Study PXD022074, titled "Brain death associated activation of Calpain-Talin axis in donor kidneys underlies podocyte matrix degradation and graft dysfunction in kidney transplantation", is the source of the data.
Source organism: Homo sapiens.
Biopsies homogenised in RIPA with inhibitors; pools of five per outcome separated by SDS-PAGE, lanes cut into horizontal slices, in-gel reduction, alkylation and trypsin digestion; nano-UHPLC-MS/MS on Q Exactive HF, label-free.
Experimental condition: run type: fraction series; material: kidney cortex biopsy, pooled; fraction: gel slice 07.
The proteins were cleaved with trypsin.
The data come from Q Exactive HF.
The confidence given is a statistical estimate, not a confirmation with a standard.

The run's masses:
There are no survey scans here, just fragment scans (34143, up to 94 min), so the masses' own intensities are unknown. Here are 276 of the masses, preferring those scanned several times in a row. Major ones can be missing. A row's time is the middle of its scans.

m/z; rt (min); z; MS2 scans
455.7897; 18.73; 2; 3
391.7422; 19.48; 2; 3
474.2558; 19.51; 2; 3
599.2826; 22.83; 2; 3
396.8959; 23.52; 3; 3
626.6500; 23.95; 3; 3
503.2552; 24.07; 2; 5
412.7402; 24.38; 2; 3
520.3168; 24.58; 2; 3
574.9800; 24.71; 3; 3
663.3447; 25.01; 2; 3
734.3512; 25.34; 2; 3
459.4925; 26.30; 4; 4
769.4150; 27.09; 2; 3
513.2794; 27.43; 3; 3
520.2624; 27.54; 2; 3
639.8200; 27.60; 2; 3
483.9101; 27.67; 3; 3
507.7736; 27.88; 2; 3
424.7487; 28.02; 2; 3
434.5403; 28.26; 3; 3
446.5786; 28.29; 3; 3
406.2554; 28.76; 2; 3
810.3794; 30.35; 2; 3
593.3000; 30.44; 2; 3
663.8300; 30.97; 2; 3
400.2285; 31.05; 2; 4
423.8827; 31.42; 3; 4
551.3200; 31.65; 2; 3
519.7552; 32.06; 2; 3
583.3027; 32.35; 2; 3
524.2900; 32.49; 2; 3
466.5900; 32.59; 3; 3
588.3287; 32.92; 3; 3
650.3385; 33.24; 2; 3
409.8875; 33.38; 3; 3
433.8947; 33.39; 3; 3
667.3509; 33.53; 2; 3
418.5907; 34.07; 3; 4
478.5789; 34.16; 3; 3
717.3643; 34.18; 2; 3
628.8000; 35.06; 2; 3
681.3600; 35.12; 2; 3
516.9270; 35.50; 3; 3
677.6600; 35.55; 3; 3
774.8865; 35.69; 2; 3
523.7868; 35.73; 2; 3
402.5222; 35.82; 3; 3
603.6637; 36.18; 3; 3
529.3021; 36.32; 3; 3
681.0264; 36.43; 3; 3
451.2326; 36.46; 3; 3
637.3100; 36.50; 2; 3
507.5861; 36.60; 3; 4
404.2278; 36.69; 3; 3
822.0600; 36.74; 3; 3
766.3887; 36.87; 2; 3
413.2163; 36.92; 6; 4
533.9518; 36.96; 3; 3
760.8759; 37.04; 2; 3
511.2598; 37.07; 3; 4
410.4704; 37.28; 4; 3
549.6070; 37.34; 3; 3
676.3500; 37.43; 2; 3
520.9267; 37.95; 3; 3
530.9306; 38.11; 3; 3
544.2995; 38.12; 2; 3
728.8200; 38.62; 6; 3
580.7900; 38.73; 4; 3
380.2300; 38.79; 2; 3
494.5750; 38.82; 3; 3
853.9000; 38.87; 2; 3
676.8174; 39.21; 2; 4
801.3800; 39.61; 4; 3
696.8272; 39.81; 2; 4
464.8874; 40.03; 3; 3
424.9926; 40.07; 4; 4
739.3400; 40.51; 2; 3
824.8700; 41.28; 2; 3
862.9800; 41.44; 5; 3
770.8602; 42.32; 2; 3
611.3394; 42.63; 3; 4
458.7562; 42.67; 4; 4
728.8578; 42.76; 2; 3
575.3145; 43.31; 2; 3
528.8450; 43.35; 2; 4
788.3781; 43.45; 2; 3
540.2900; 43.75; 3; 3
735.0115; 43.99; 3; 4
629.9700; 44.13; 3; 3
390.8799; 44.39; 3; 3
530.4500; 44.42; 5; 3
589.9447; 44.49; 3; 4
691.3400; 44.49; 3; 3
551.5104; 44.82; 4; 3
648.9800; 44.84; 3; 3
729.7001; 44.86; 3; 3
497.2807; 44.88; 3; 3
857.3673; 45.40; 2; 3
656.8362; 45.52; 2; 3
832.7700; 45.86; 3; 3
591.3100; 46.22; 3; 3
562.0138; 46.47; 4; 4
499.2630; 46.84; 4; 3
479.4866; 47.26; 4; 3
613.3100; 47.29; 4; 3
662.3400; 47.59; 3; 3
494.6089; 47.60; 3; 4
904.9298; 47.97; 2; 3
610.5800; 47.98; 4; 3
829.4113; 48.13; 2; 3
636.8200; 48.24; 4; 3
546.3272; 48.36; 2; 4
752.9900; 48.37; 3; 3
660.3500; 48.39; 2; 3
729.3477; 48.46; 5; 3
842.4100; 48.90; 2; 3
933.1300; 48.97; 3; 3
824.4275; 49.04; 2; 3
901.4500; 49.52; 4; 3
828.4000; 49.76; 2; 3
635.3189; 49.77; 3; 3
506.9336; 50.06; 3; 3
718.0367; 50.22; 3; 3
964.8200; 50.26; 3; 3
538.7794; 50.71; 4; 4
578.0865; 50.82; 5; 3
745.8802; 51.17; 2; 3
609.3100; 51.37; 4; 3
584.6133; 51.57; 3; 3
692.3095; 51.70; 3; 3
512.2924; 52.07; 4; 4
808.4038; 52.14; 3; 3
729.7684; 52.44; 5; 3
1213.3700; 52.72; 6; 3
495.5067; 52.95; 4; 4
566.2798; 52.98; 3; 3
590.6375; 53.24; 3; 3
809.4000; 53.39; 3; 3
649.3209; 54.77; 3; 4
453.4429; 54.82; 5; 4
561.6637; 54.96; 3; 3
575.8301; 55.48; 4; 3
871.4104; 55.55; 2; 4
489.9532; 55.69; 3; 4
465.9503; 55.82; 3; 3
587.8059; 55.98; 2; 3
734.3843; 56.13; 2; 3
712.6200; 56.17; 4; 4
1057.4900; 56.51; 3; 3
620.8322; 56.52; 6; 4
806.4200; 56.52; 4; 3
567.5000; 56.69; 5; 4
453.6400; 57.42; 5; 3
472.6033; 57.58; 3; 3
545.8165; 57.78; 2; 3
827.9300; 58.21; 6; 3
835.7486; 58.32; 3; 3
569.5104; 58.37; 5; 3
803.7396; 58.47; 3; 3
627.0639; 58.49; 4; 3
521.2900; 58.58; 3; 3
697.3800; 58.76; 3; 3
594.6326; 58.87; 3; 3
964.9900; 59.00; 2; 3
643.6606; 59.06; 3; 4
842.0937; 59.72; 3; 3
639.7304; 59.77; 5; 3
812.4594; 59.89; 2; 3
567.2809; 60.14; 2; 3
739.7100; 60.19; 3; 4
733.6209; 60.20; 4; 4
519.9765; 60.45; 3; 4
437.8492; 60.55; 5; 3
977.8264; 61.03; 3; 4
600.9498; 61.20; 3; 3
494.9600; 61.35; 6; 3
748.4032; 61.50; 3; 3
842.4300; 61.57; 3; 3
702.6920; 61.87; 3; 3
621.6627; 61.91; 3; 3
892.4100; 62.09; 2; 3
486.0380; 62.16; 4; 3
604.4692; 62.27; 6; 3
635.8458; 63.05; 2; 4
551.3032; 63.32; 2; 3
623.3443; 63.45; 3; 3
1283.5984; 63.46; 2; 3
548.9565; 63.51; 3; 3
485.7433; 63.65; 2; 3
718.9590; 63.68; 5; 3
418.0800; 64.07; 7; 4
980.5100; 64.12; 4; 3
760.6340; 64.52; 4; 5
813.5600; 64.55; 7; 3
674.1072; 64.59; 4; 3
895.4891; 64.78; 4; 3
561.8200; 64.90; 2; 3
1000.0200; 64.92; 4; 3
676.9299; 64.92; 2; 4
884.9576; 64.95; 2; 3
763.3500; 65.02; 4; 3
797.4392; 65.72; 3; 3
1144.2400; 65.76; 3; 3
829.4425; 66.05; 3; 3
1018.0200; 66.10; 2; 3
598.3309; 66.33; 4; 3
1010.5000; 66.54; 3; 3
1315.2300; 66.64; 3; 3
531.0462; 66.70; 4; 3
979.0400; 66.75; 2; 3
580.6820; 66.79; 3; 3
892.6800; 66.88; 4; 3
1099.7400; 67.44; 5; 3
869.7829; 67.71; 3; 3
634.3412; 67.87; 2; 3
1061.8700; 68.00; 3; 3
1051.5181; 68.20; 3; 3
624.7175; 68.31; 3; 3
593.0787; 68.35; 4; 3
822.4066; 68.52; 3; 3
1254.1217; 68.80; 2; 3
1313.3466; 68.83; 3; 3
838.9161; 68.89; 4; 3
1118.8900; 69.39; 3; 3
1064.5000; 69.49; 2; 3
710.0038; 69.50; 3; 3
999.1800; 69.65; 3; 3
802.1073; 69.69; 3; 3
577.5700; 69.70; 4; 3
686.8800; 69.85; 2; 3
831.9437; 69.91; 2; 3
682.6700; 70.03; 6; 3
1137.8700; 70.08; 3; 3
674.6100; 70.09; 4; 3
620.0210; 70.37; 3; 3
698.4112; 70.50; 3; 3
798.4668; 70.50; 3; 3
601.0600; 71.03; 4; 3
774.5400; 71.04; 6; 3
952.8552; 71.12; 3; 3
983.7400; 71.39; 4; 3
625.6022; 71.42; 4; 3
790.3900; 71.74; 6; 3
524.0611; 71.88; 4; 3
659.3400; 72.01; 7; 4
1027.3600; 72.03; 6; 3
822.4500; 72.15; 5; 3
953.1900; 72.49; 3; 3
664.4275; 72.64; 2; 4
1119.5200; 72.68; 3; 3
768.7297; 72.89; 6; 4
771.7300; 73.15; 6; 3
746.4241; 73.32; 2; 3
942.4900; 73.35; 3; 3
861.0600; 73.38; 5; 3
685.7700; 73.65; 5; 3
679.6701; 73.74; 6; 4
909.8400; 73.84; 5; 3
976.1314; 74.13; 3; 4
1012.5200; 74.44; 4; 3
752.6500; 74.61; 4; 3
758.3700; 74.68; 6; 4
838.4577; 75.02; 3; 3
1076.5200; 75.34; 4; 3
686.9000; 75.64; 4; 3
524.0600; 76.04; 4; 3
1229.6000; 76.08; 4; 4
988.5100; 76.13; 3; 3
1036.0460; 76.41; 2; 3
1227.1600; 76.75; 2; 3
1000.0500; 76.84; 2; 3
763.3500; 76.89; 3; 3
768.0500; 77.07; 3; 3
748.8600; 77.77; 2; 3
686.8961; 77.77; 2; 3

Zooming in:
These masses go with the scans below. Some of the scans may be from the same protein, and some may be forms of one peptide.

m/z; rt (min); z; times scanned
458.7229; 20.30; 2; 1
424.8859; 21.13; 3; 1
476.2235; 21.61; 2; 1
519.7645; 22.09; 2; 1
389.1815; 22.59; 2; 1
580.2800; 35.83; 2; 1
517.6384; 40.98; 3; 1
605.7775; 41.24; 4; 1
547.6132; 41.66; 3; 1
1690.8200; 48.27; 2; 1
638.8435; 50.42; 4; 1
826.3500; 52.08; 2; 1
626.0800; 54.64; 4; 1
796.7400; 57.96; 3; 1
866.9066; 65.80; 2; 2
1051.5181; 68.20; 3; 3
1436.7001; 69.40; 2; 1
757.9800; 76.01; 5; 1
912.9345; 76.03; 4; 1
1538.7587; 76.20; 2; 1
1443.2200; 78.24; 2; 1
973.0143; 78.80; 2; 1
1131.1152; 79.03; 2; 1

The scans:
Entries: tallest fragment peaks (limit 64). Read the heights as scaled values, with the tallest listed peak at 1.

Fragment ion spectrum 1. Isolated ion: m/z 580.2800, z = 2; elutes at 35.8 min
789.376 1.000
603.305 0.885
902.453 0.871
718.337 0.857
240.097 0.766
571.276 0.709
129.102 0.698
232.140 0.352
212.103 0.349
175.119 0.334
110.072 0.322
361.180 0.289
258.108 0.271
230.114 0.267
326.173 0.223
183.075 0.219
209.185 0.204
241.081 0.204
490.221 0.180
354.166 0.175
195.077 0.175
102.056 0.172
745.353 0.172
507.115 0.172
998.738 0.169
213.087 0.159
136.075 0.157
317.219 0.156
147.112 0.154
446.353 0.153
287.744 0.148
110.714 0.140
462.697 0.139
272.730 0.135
Candidates:
- QEIADIEEGR [probable, 90%]
Source protein: Glycine dehydrogenase (decarboxylating), mitochondrial (GLDC, P23378)
Peak labels: 789.376 y7; 603.305 y5; 902.453 y8; 718.337 y6; 240.097 b2-H2O; 571.276 precursor-H2O^2; 232.140 y2; 175.119 y1; 361.180 y3; 258.108 b2; 230.114 a2; 241.081 b2-NH3; 490.221 y4; 354.166 b3-NH3; 102.056 Imm-E

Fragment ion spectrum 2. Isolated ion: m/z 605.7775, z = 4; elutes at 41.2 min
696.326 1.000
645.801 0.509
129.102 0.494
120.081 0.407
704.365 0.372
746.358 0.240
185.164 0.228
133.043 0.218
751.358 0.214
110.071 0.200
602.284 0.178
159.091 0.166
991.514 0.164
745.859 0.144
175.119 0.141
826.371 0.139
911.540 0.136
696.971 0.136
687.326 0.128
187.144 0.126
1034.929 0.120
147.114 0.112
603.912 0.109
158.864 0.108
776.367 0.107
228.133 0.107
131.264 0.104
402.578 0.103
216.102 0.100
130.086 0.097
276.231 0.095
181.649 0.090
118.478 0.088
Candidates:
- M[Oxidation]SPHSLTC[Carbamidomethyl]VTSSHWDRPYSR [probable, 90%]
Source protein: Glycine dehydrogenase (decarboxylating), mitochondrial (GLDC, P23378)
Peak labels: 696.326 y11^2; 645.801 y10^2; 746.358 y12^2 M+1; 133.043 Imm-C(cam); 110.071 Imm-H; 602.284 y9^2; 159.091 Imm-W; 745.859 y12^2; 175.119 y1; 687.326 y11-H2O^2; 776.367 y6-NH3

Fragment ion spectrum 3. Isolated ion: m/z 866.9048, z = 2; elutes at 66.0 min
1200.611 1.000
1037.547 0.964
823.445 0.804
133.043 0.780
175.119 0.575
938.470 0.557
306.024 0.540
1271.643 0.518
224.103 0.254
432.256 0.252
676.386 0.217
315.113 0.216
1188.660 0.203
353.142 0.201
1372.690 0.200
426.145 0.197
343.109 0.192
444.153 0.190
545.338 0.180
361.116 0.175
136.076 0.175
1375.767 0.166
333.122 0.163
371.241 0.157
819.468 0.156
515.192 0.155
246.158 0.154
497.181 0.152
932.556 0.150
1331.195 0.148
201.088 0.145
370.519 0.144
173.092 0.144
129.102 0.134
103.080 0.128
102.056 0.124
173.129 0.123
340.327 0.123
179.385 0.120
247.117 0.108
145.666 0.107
Candidates:
- EAC[Carbamidomethyl]TAYVDFMISVAR [confident, 99%]
Source protein: Neprilysin (MME, P08473)
Peak labels: 1200.611 y10; 1037.547 y9; 823.445 y7; 133.043 Imm-C(cam); 175.119 y1; 938.470 y8; 1271.643 y11; 432.256 y4; 676.386 y6; 1372.690 y12; 343.109 b3-H2O; 444.153 b4-H2O; 545.338 y5; 361.116 b3; 136.076 Imm-Y; 333.122 a3; 515.192 b5-H2O; 246.158 y2; 201.088 b2; 173.092 a2; 102.056 a1

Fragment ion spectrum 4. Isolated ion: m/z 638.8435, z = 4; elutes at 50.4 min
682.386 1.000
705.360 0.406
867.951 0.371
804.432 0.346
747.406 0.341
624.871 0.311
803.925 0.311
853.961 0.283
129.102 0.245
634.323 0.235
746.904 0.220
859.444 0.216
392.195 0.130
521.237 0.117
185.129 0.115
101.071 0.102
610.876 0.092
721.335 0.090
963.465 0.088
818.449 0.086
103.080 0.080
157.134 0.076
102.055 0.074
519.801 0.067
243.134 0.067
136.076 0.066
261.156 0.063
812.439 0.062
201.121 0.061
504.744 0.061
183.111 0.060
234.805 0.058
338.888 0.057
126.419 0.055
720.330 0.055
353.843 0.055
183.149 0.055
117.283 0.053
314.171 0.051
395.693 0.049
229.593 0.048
Candidates:
- LIRQEERLPIDENQLALEMNK [confident, 99%]
Source protein: Neprilysin (MME, P08473)
Peak labels: 682.386 b11^2; 705.360 y6; 867.951 b14^2; 804.432 b13^2 M+1; 747.406 b12^2 M+1; 624.871 b10^2; 803.925 b13^2; 129.102 y1-H2O; 634.323 y5; 746.904 b12^2; 859.444 b14-NH3^2; 392.195 y3; 521.237 y4; 185.129 internal LA; 101.071 Imm-Q; 818.449 y7; 157.134 internal LA-CO; 102.055 Imm-E; 519.801 b8^2; 243.134 internal LE; 261.156 y2; 314.171 internal ALE

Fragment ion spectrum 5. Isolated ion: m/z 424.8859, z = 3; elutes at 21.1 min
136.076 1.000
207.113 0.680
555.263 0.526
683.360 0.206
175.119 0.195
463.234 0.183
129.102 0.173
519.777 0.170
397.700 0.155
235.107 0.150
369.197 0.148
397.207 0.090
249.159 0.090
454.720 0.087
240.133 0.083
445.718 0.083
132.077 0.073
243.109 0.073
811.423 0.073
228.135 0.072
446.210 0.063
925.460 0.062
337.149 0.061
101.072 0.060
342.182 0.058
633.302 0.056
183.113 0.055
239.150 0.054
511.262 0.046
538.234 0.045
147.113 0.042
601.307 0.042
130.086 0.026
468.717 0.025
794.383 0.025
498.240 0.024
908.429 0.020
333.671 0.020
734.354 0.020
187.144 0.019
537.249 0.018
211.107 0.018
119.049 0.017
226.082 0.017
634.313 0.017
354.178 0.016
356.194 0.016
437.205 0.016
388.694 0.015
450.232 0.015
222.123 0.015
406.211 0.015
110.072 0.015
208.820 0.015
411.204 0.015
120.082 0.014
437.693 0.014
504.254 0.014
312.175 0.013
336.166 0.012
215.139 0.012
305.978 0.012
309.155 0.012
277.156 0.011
Candidates:
- AYLNQKGEGHR [confident, 99%]
Source protein: Glycine dehydrogenase (decarboxylating), mitochondrial (GLDC, P23378)
Peak labels: 136.076 Imm-Y; 207.113 a2; 555.263 y5; 683.360 y6; 175.119 y1; 463.234 y8^2; 519.777 y9^2; 397.700 y7-NH3^2; 235.107 b2; 369.197 y3; 397.207 y7-H2O^2; 249.159 internal YL-CO; 454.720 y8-NH3^2; 243.109 internal NQ; 811.423 y7; 228.135 internal LN; 925.460 y8; 101.072 Imm-Q; 342.182 y6^2; 511.262 y9-NH3^2; 538.234 y5-NH3; 601.307 y10^2; 794.383 y7-NH3; 498.240 y4; 908.429 y8-NH3; 333.671 y6-NH3^2; 537.249 y5-H2O; 356.194 internal LNQ; 406.211 y7^2; 110.072 Imm-H; 312.175 y2; 309.155 y8^3; 277.156 internal YL

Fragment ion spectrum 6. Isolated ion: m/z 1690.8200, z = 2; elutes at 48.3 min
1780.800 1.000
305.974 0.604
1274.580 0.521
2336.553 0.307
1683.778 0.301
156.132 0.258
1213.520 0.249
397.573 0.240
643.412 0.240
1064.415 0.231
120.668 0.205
Candidates:
- APVSSTESVIQSNTPTPPPSQPLNETAEEESR at M+1 [possible, 50%]
- APVSSTESVIQSN[Deamidated]TPTPPPSQPLNETAEEESR [unlikely, 5%]
Source protein: Echinoderm microtubule-associated protein-like 4 (EML4, Q9HC35), if the peptide is right
Peak labels (first sequence): 1780.800 y16; 1274.580 y11; 1683.778 y15

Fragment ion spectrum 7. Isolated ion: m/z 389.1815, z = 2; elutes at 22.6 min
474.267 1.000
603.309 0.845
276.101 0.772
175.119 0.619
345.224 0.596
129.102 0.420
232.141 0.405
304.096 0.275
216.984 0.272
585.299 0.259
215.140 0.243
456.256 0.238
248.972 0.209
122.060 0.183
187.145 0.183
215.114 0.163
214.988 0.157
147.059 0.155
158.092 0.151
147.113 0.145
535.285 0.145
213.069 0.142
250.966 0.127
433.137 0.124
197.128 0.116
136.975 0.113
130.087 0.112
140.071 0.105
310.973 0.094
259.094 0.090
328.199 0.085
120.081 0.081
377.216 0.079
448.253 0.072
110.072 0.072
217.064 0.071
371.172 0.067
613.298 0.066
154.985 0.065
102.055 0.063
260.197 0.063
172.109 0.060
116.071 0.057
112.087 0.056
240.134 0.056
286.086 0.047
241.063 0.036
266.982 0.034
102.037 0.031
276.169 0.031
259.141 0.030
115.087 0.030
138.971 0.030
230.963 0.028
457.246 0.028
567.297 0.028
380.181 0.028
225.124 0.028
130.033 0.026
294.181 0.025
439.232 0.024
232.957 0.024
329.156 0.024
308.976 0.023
Candidates: none found

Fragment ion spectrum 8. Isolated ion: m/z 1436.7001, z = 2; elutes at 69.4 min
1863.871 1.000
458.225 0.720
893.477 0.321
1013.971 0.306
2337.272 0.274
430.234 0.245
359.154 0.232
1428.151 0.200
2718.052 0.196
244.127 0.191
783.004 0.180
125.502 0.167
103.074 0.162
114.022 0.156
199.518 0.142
Candidates:
- DVSGVLFQYPDTEGKVEDFTELVER [possible, 60%]
Source protein: Glycine dehydrogenase (decarboxylating), mitochondrial (GLDC, P23378), if the peptide is right
Peak labels: 1863.871 y16; 458.225 b5; 893.477 y7; 1013.971 y17^2; 359.154 b4; 1428.151 precursor-NH3^2; 244.127 internal VSG

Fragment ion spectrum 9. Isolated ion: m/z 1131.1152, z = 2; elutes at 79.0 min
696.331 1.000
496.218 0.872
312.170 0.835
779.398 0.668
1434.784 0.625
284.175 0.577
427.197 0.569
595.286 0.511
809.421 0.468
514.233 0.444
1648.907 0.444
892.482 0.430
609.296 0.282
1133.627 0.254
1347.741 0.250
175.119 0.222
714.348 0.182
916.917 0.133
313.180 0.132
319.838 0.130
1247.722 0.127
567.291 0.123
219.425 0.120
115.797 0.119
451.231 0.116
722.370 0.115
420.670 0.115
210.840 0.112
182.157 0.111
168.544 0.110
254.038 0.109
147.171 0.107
Candidates:
- [Delta:H(2)C(2)]-VWDSVTLSTLQIIGLGTFER [probable, 90%]
Source protein: Echinoderm microtubule-associated protein-like 4 (EML4, Q9HC35)
Peak labels: 696.331 b6-H2O; 496.218 b4-H2O; 312.170 b2; 779.398 y7; 1434.784 y13; 284.175 a2; 427.197 b3; 595.286 b5-H2O; 809.421 b7-H2O; 514.233 b4; 1648.907 y15; 892.482 y8; 609.296 y5; 1133.627 y10; 1347.741 y12; 175.119 y1; 714.348 b6; 451.231 y3; 722.370 y6

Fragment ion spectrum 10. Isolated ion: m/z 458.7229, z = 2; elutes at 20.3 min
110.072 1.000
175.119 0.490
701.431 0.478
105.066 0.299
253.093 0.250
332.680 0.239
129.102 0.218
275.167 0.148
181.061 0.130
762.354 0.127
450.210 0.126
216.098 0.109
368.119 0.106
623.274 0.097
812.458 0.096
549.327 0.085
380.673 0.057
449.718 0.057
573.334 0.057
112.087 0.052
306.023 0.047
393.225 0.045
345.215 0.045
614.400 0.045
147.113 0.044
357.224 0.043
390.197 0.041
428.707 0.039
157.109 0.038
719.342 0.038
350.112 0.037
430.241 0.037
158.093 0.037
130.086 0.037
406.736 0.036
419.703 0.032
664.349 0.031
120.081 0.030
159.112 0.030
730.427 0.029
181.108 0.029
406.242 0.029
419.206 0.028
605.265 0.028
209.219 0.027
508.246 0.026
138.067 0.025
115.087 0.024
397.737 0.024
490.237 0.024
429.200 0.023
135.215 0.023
Candidates:
- HDDFARR [probable, 85%]
Source protein: Glycine dehydrogenase (decarboxylating), mitochondrial (GLDC, P23378)
Peak labels: 110.072 Imm-H; 175.119 y1; 253.093 b2; 332.680 y5^2; 275.167 y4^2; 762.354 y6-NH3; 450.210 precursor-NH3^2; 368.119 b3; 549.327 y4; 449.718 precursor-H2O^2; 112.087 Imm-R-NH3; 390.197 y6^2; 157.109 y1-H2O; 350.112 b3-H2O; 158.093 y1-NH3; 664.349 y5; 120.081 Imm-F; 490.237 internal DFAR

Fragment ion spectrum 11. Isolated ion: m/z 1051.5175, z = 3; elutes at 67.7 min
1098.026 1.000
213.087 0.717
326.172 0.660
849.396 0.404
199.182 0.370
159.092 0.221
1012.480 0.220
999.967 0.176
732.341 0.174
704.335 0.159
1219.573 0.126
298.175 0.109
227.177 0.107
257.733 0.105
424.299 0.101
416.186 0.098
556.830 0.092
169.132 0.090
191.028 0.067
Candidates:
- LLPDIYGWPVATENWEQKYGASWTAEK [possible, 60%]
Source protein: Neprilysin (MME, P08473), if the peptide is right
Peak labels: 1098.026 y19^2; 213.087 internal PD; 326.172 internal LPD; 849.396 y8; 199.182 a2; 159.092 Imm-W; 1012.480 y9; 999.967 y17^2; 732.341 internal PDIYGW; 704.335 y6-NH3; 1219.573 y21^2; 227.177 b2

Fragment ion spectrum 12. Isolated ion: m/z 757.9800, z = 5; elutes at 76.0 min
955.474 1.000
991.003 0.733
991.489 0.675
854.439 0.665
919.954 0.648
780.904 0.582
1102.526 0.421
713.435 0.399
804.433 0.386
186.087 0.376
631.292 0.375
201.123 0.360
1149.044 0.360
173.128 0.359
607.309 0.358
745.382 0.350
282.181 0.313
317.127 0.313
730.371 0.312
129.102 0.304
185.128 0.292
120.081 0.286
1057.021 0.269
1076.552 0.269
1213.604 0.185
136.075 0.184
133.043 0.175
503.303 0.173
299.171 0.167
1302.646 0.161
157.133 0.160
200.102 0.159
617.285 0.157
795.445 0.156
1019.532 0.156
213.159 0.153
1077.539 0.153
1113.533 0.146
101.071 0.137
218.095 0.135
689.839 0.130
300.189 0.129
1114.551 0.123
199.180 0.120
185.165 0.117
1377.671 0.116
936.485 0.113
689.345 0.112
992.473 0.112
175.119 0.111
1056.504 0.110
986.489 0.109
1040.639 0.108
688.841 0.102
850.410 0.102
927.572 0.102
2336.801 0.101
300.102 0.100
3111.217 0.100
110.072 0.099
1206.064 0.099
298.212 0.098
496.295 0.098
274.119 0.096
Candidates:
- DKATSNIC[Carbamidomethyl]TAQALLANMAAMFAIYHGSHGLEHIAR at M+2 [confident, 99%]
Source protein: Glycine dehydrogenase (decarboxylating), mitochondrial (GLDC, P23378)
Peak labels: 955.474 y17^2; 991.003 y18^2; 854.439 y15^2; 919.954 y16^2; 780.904 y14^2; 186.087 internal AN; 631.292 b12^2; 1149.044 y21^2; 607.309 y11^2; 745.382 y13^2; 317.127 internal ANM; 730.371 b7; 185.128 internal AL; 120.081 Imm-F; 1076.552 y10; 1213.604 y11; 136.075 Imm-Y; 133.043 Imm-C(cam); 299.171 internal LAN; 157.133 internal AL-CO; 200.102 internal AQ; 617.285 b6; 795.445 y7; 1019.532 y9; 1113.533 y20^2; 101.071 Imm-Q; 689.345 y12^2 M+1; 175.119 y1; 1056.504 y19^2; 688.841 y12^2; 110.072 Imm-H; 298.212 internal ALL; 496.295 y4; 274.119 internal IC[Carbamidomethyl]

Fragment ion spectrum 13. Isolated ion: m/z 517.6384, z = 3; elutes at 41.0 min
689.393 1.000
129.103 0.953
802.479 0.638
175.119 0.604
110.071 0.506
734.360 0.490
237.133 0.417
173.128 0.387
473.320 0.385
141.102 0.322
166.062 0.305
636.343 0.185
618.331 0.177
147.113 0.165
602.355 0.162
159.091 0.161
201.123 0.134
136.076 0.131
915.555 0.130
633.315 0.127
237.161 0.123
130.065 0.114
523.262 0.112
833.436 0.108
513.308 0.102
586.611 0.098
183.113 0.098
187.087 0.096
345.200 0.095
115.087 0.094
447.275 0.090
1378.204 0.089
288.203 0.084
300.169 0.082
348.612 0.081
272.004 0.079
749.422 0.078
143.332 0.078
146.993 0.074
Candidates:
- VHNATLILSEGLKR [confident, 99%]
Source protein: Glycine dehydrogenase (decarboxylating), mitochondrial (GLDC, P23378)
Peak labels: 689.393 y6; 802.479 y7; 175.119 y1; 110.071 Imm-H; 237.133 b2; 173.128 internal LS-CO; 473.320 y4; 636.343 b6; 618.331 b6-H2O; 602.355 y5; 201.123 internal LS; 915.555 y8; 237.161 y4^2; 523.262 b5; 183.113 internal LS-H2O; 345.200 y6^2; 749.422 b7

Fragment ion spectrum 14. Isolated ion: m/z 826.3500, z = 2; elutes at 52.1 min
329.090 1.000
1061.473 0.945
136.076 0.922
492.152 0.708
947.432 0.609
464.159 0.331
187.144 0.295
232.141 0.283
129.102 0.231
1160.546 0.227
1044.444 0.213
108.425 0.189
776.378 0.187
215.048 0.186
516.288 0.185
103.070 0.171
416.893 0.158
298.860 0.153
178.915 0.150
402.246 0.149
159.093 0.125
Candidates:
- C[Pyro-carbamidomethyl]ANYVNGNMENAVGR [likely, 75%]
Source protein: Neprilysin (MME, P08473), if the peptide is right
Peak labels: 329.090 b3; 1061.473 y10; 136.076 Imm-Y; 492.152 b4; 947.432 y9; 464.159 a4; 232.141 y2; 1160.546 y11; 1044.444 y10-NH3; 776.378 y7; 215.048 b2; 516.288 y5; 402.246 y4

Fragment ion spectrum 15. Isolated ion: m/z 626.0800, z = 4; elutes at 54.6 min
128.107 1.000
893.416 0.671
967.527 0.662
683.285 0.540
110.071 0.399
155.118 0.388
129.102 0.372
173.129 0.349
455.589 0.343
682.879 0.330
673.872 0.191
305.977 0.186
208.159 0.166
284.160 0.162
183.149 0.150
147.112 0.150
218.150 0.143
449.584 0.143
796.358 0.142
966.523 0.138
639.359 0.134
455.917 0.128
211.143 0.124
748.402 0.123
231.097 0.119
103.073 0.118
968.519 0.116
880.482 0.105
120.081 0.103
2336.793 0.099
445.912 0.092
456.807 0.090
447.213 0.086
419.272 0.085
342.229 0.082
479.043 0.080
Candidates:
- KLENKDISLVHSMIPLGSC[Carbamidomethyl]TMK [probable, 90%]
Source protein: Glycine dehydrogenase (decarboxylating), mitochondrial (GLDC, P23378)
Peak labels: 893.416 y8; 683.285 y6; 110.071 Imm-H; 129.102 y1-H2O; 455.589 b12^3; 682.879 b12^2; 673.872 b12-H2O^2; 147.112 y1; 796.358 y7; 639.359 b11^2; 748.402 b13^2; 447.213 y8^2

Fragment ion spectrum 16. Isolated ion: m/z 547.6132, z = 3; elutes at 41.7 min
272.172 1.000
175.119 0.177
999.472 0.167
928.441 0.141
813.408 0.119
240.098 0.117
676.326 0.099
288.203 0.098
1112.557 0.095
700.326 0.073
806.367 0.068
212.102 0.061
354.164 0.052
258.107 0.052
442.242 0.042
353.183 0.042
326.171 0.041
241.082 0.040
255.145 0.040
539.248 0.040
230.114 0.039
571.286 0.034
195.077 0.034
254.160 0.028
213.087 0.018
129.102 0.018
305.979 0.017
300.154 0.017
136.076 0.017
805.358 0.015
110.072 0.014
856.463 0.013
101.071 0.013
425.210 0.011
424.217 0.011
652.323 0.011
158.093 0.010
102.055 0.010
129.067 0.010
Candidates:
- QEIADIEEGRIDPR [probable, 90%]
Source protein: Glycine dehydrogenase (decarboxylating), mitochondrial (GLDC, P23378)
Peak labels: 272.172 y2; 175.119 y1; 928.441 b8; 240.098 b2-H2O; 676.326 b12-H2O^2; 354.164 b3-NH3; 258.107 b2; 442.242 internal GRID; 353.183 b3-H2O; 326.171 internal IDP; 241.082 b2-NH3; 255.145 y2-NH3; 539.248 b5-H2O; 230.114 a2; 571.286 b10^2; 254.160 y2-H2O; 213.087 internal DP; 300.154 internal IAD; 101.071 a1; 425.210 b4-NH3; 424.217 b4-H2O; 652.323 b6-H2O; 158.093 y1-NH3; 102.055 Imm-E

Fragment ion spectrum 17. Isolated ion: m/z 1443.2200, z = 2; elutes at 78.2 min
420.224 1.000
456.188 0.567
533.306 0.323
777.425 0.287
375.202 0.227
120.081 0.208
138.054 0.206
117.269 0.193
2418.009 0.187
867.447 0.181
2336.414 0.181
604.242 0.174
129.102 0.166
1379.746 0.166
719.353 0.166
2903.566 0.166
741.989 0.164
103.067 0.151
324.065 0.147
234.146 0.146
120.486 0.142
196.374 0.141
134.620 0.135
Candidates:
- FVQC[Carbamidomethyl]LAFLGN[Deamidated]GDVLTGDSGGVMLIWSK [unlikely, 35%]
- FVQC[Carbamidomethyl]LAFLGNGDVLTGDSGGVMLIWSK at M+1 [unlikely, 20%]
Source protein: Echinoderm microtubule-associated protein-like 4 (EML4, Q9HC35), if the peptide is right
Peak labels (first sequence): 420.224 y3; 533.306 y4; 777.425 y6; 375.202 b3; 120.081 Imm-F; 129.102 y1-H2O; 719.353 b6; 234.146 y2

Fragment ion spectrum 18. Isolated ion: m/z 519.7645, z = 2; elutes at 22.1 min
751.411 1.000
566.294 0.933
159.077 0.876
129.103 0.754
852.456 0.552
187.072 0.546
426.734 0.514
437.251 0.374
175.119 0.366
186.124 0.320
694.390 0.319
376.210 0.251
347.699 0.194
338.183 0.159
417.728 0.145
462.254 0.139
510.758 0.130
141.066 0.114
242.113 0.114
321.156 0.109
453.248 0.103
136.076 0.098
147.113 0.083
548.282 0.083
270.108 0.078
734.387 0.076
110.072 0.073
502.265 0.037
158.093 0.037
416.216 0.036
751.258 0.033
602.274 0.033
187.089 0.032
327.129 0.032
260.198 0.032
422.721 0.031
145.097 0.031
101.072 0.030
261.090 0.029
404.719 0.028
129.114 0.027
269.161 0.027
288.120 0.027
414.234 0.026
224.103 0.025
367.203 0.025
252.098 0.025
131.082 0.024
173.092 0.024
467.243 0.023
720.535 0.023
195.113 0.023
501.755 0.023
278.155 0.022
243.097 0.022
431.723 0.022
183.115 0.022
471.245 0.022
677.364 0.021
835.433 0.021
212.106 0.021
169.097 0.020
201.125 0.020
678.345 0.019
Candidates:
- DATGKEVYR [confident, 99%]
Source protein: Glycine dehydrogenase (decarboxylating), mitochondrial (GLDC, P23378)
Peak labels: 751.411 y6; 566.294 y4; 159.077 a2; 852.456 y7; 187.072 b2; 426.734 y7^2; 437.251 y3; 175.119 y1; 186.124 internal GK; 694.390 y5; 376.210 y6^2; 347.699 y5^2; 338.183 y2; 417.728 y7-H2O^2; 462.254 y8^2; 510.758 precursor-H2O^2; 321.156 y2-NH3; 453.248 y8-H2O^2; 136.076 Imm-Y; 548.282 y4-H2O; 270.108 b3-H2O; 734.387 y6-NH3; 158.093 y1-NH3; 416.216 internal TGKE; 602.274 b6; 327.129 b4-H2O; 145.097 internal AT-CO; 129.114 Imm-R; 288.120 b3; 414.234 internal GKEV; 367.203 y6-H2O^2; 173.092 internal AT; 677.364 y5-NH3; 835.433 y7-NH3

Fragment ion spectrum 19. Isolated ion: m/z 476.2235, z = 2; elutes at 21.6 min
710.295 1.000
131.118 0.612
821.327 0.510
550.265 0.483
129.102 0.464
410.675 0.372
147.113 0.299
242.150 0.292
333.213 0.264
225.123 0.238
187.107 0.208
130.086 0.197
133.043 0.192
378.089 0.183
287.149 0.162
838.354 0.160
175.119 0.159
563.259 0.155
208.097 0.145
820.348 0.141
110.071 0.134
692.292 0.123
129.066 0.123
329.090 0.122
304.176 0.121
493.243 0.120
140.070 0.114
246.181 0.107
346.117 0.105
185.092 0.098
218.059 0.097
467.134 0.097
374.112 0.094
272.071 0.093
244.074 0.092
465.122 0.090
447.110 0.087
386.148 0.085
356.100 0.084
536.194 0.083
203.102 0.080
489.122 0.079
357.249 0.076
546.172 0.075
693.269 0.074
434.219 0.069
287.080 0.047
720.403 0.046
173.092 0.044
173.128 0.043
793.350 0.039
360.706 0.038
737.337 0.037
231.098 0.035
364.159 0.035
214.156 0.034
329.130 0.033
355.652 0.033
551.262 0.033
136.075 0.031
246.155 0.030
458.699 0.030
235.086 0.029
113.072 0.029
Candidates:
- IQC[Carbamidomethyl]GC[Carbamidomethyl]SVK [confident, 99%]
Source protein: Glycine dehydrogenase (decarboxylating), mitochondrial (GLDC, P23378)
Peak labels: 710.295 y6; 821.327 y7-NH3; 550.265 y5; 129.102 y1-H2O; 410.675 y7-H2O^2; 147.113 y1; 242.150 b2; 333.213 y3; 225.123 b2-NH3; 187.107 internal SV; 130.086 y1-NH3; 133.043 Imm-C(cam); 378.089 internal C[Carbamidomethyl]GC[Carbamidomethyl]; 838.354 y7; 820.348 y7-H2O; 692.292 y6-H2O; 493.243 y4; 246.181 y2; 346.117 internal QC[Carbamidomethyl]G; 218.059 internal C[Carbamidomethyl]G; 465.122 internal C[Carbamidomethyl]GC[Carbamidomethyl]S; 693.269 y6-NH3; 214.156 a2; 355.652 y6^2

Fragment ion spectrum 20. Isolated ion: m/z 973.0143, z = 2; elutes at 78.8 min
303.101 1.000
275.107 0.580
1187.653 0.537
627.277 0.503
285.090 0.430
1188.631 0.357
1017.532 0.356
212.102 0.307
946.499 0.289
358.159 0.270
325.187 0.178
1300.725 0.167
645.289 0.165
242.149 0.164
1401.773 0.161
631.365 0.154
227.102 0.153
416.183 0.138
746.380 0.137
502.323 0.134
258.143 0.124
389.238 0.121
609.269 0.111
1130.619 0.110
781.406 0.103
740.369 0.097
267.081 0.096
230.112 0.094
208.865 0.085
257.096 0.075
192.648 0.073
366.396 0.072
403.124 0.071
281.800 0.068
Candidates:
- [Delta:H(2)C(2)]-EM[Oxidation]LQTLGLASIDELIEK [probable, 90%]
Source protein: Glycine dehydrogenase (decarboxylating), mitochondrial (GLDC, P23378)
Peak labels: 303.101 b2; 275.107 a2; 1187.653 y11; 627.277 b5-H2O; 285.090 b2-H2O; 1017.532 y9; 212.102 internal QT-H2O; 946.499 y8; 358.159 internal IDE; 1300.725 y12; 645.289 b5; 242.149 internal LQ; 1401.773 y13; 631.365 y5; 416.183 b3; 746.380 y6; 502.323 y4; 258.143 y2-H2O; 389.238 y3; 1130.619 y10; 740.369 b6-H2O; 230.112 internal QT

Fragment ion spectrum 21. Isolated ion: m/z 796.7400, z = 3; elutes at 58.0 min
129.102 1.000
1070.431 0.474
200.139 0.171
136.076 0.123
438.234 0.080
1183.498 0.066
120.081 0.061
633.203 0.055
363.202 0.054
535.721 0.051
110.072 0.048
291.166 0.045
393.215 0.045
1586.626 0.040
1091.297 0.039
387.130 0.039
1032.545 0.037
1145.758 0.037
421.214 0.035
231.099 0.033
Candidates:
- AKYTGVLTELKLPC[Carbamidomethyl]EMDFSGK at M+1 [probable, 90%]
Source protein: Glycine dehydrogenase (decarboxylating), mitochondrial (GLDC, P23378)
Peak labels: 129.102 y1-H2O; 1070.431 y9; 200.139 b2; 136.076 Imm-Y; 438.234 y4; 120.081 Imm-F; 633.203 internal PC[Carbamidomethyl]EMD; 363.202 b3; 535.721 y9^2; 291.166 y3; 393.215 internal KYT; 387.130 internal PC[Carbamidomethyl]E; 231.099 internal TE

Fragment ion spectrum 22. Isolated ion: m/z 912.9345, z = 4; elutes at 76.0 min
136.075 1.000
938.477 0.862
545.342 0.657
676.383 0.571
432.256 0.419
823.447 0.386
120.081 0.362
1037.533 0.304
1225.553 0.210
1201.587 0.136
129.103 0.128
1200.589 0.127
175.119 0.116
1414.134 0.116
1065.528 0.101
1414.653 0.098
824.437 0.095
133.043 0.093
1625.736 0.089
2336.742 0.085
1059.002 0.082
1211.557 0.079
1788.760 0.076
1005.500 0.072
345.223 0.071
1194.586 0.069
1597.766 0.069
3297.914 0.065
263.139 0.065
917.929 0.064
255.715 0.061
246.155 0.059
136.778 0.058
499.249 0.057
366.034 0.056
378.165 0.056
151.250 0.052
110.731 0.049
Against scan 3, the neutral mass is about 1915.91 Da heavier. The peaks in common include that scan's y2, y4, y5, y6, y7, y8, y9 and y10.
Candidates:
- LGLPSRDYYEC[Carbamidomethyl]TGIYKEAC[Carbamidomethyl]TAYVDFMISVAR [probable, 90%]
Source protein: Neprilysin (MME, P08473)
Peak labels: 136.075 Imm-Y; 938.477 y8; 545.342 y5; 676.383 y6; 432.256 y4; 823.447 y7; 120.081 Imm-F; 1037.533 y9; 1201.587 y10 M+1; 1200.589 y10; 175.119 y1; 1065.528 b9; 133.043 Imm-C(cam); 1625.736 b14; 1059.002 b18^2; 345.223 y3; 1194.586 b10; 1597.766 a14; 263.139 internal YV; 246.155 y2; 378.165 internal YVD

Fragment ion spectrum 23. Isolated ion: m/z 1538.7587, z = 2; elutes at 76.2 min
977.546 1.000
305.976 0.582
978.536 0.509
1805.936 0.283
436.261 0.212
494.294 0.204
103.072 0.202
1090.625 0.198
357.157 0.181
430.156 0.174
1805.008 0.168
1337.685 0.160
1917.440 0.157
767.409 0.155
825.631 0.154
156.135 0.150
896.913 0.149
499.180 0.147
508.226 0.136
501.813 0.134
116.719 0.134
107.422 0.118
Candidates:
- NEDAC[Carbamidomethyl]PVGTVSAAPWGSSSILPISWAYIK [possible, 60%]
Source protein: Glycine dehydrogenase (decarboxylating), mitochondrial (GLDC, P23378), if the peptide is right
Peak labels: 977.546 y8; 494.294 y4; 1090.625 y9; 357.157 internal C[Carbamidomethyl]PV; 430.156 b4; 767.409 y6

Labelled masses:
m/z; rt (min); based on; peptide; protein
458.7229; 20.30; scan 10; HDDFARR; GLDC
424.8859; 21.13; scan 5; AYLNQKGEGHR; GLDC
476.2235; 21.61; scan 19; IQC[Carbamidomethyl]GC[Carbamidomethyl]SVK; GLDC
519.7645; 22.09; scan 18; DATGKEVYR; GLDC
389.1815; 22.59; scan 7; unknown; -
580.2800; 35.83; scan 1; QEIADIEEGR; GLDC
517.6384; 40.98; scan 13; VHNATLILSEGLKR; GLDC
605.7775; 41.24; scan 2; M[Oxidation]SPHSLTC[Carbamidomethyl]VTSSHWDRPYSR; GLDC
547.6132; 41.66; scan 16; QEIADIEEGRIDPR; GLDC
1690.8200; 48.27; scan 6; APVSSTESVIQSNTPTPPPSQPLNETAEEESR at M+1 (uncertain); EML4, if the peptide is right
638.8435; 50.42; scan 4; LIRQEERLPIDENQLALEMNK; MME
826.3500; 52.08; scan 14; C[Pyro-carbamidomethyl]ANYVNGNMENAVGR (uncertain); MME, if the peptide is right
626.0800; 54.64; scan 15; KLENKDISLVHSMIPLGSC[Carbamidomethyl]TMK; GLDC
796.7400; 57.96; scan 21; AKYTGVLTELKLPC[Carbamidomethyl]EMDFSGK at M+1; GLDC
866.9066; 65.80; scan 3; EAC[Carbamidomethyl]TAYVDFMISVAR; MME
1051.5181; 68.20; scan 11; LLPDIYGWPVATENWEQKYGASWTAEK (uncertain); MME, if the peptide is right
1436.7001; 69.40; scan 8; DVSGVLFQYPDTEGKVEDFTELVER (uncertain); GLDC, if the peptide is right
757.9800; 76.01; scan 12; DKATSNIC[Carbamidomethyl]TAQALLANMAAMFAIYHGSHGLEHIAR at M+2; GLDC
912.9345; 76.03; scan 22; LGLPSRDYYEC[Carbamidomethyl]TGIYKEAC[Carbamidomethyl]TAYVDFMISVAR; MME
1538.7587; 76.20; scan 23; NEDAC[Carbamidomethyl]PVGTVSAAPWGSSSILPISWAYIK (uncertain); GLDC, if the peptide is right
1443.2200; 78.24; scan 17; FVQC[Carbamidomethyl]LAFLGN[Deamidated]GDVLTGDSGGVMLIWSK (only a guess); EML4, if the peptide is right
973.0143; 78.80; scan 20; [Delta:H(2)C(2)]-EM[Oxidation]LQTLGLASIDELIEK; GLDC
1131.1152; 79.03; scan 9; [Delta:H(2)C(2)]-VWDSVTLSTLQIIGLGTFER; EML4

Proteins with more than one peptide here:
- Scans 1, 2, 5, 10, 12, 13, 15, 16, 18, 19, 20 and 21: 12 peptides of Glycine dehydrogenase (decarboxylating), mitochondrial (GLDC, P23378). These scans cover residues 60-66, 77-93, 237-257, 354-362, 375-409, 411-424, 440-447, 540-561, 631-641, 928-941 and 947-966 of its 1020 residues. Scans 8 and 23 may belong here too.
- Scans 3, 4 and 22: 3 peptides of Neprilysin (MME, P08473). These scans cover residues 224-275 of its 750 residues. Scans 11 and 14 may belong here too.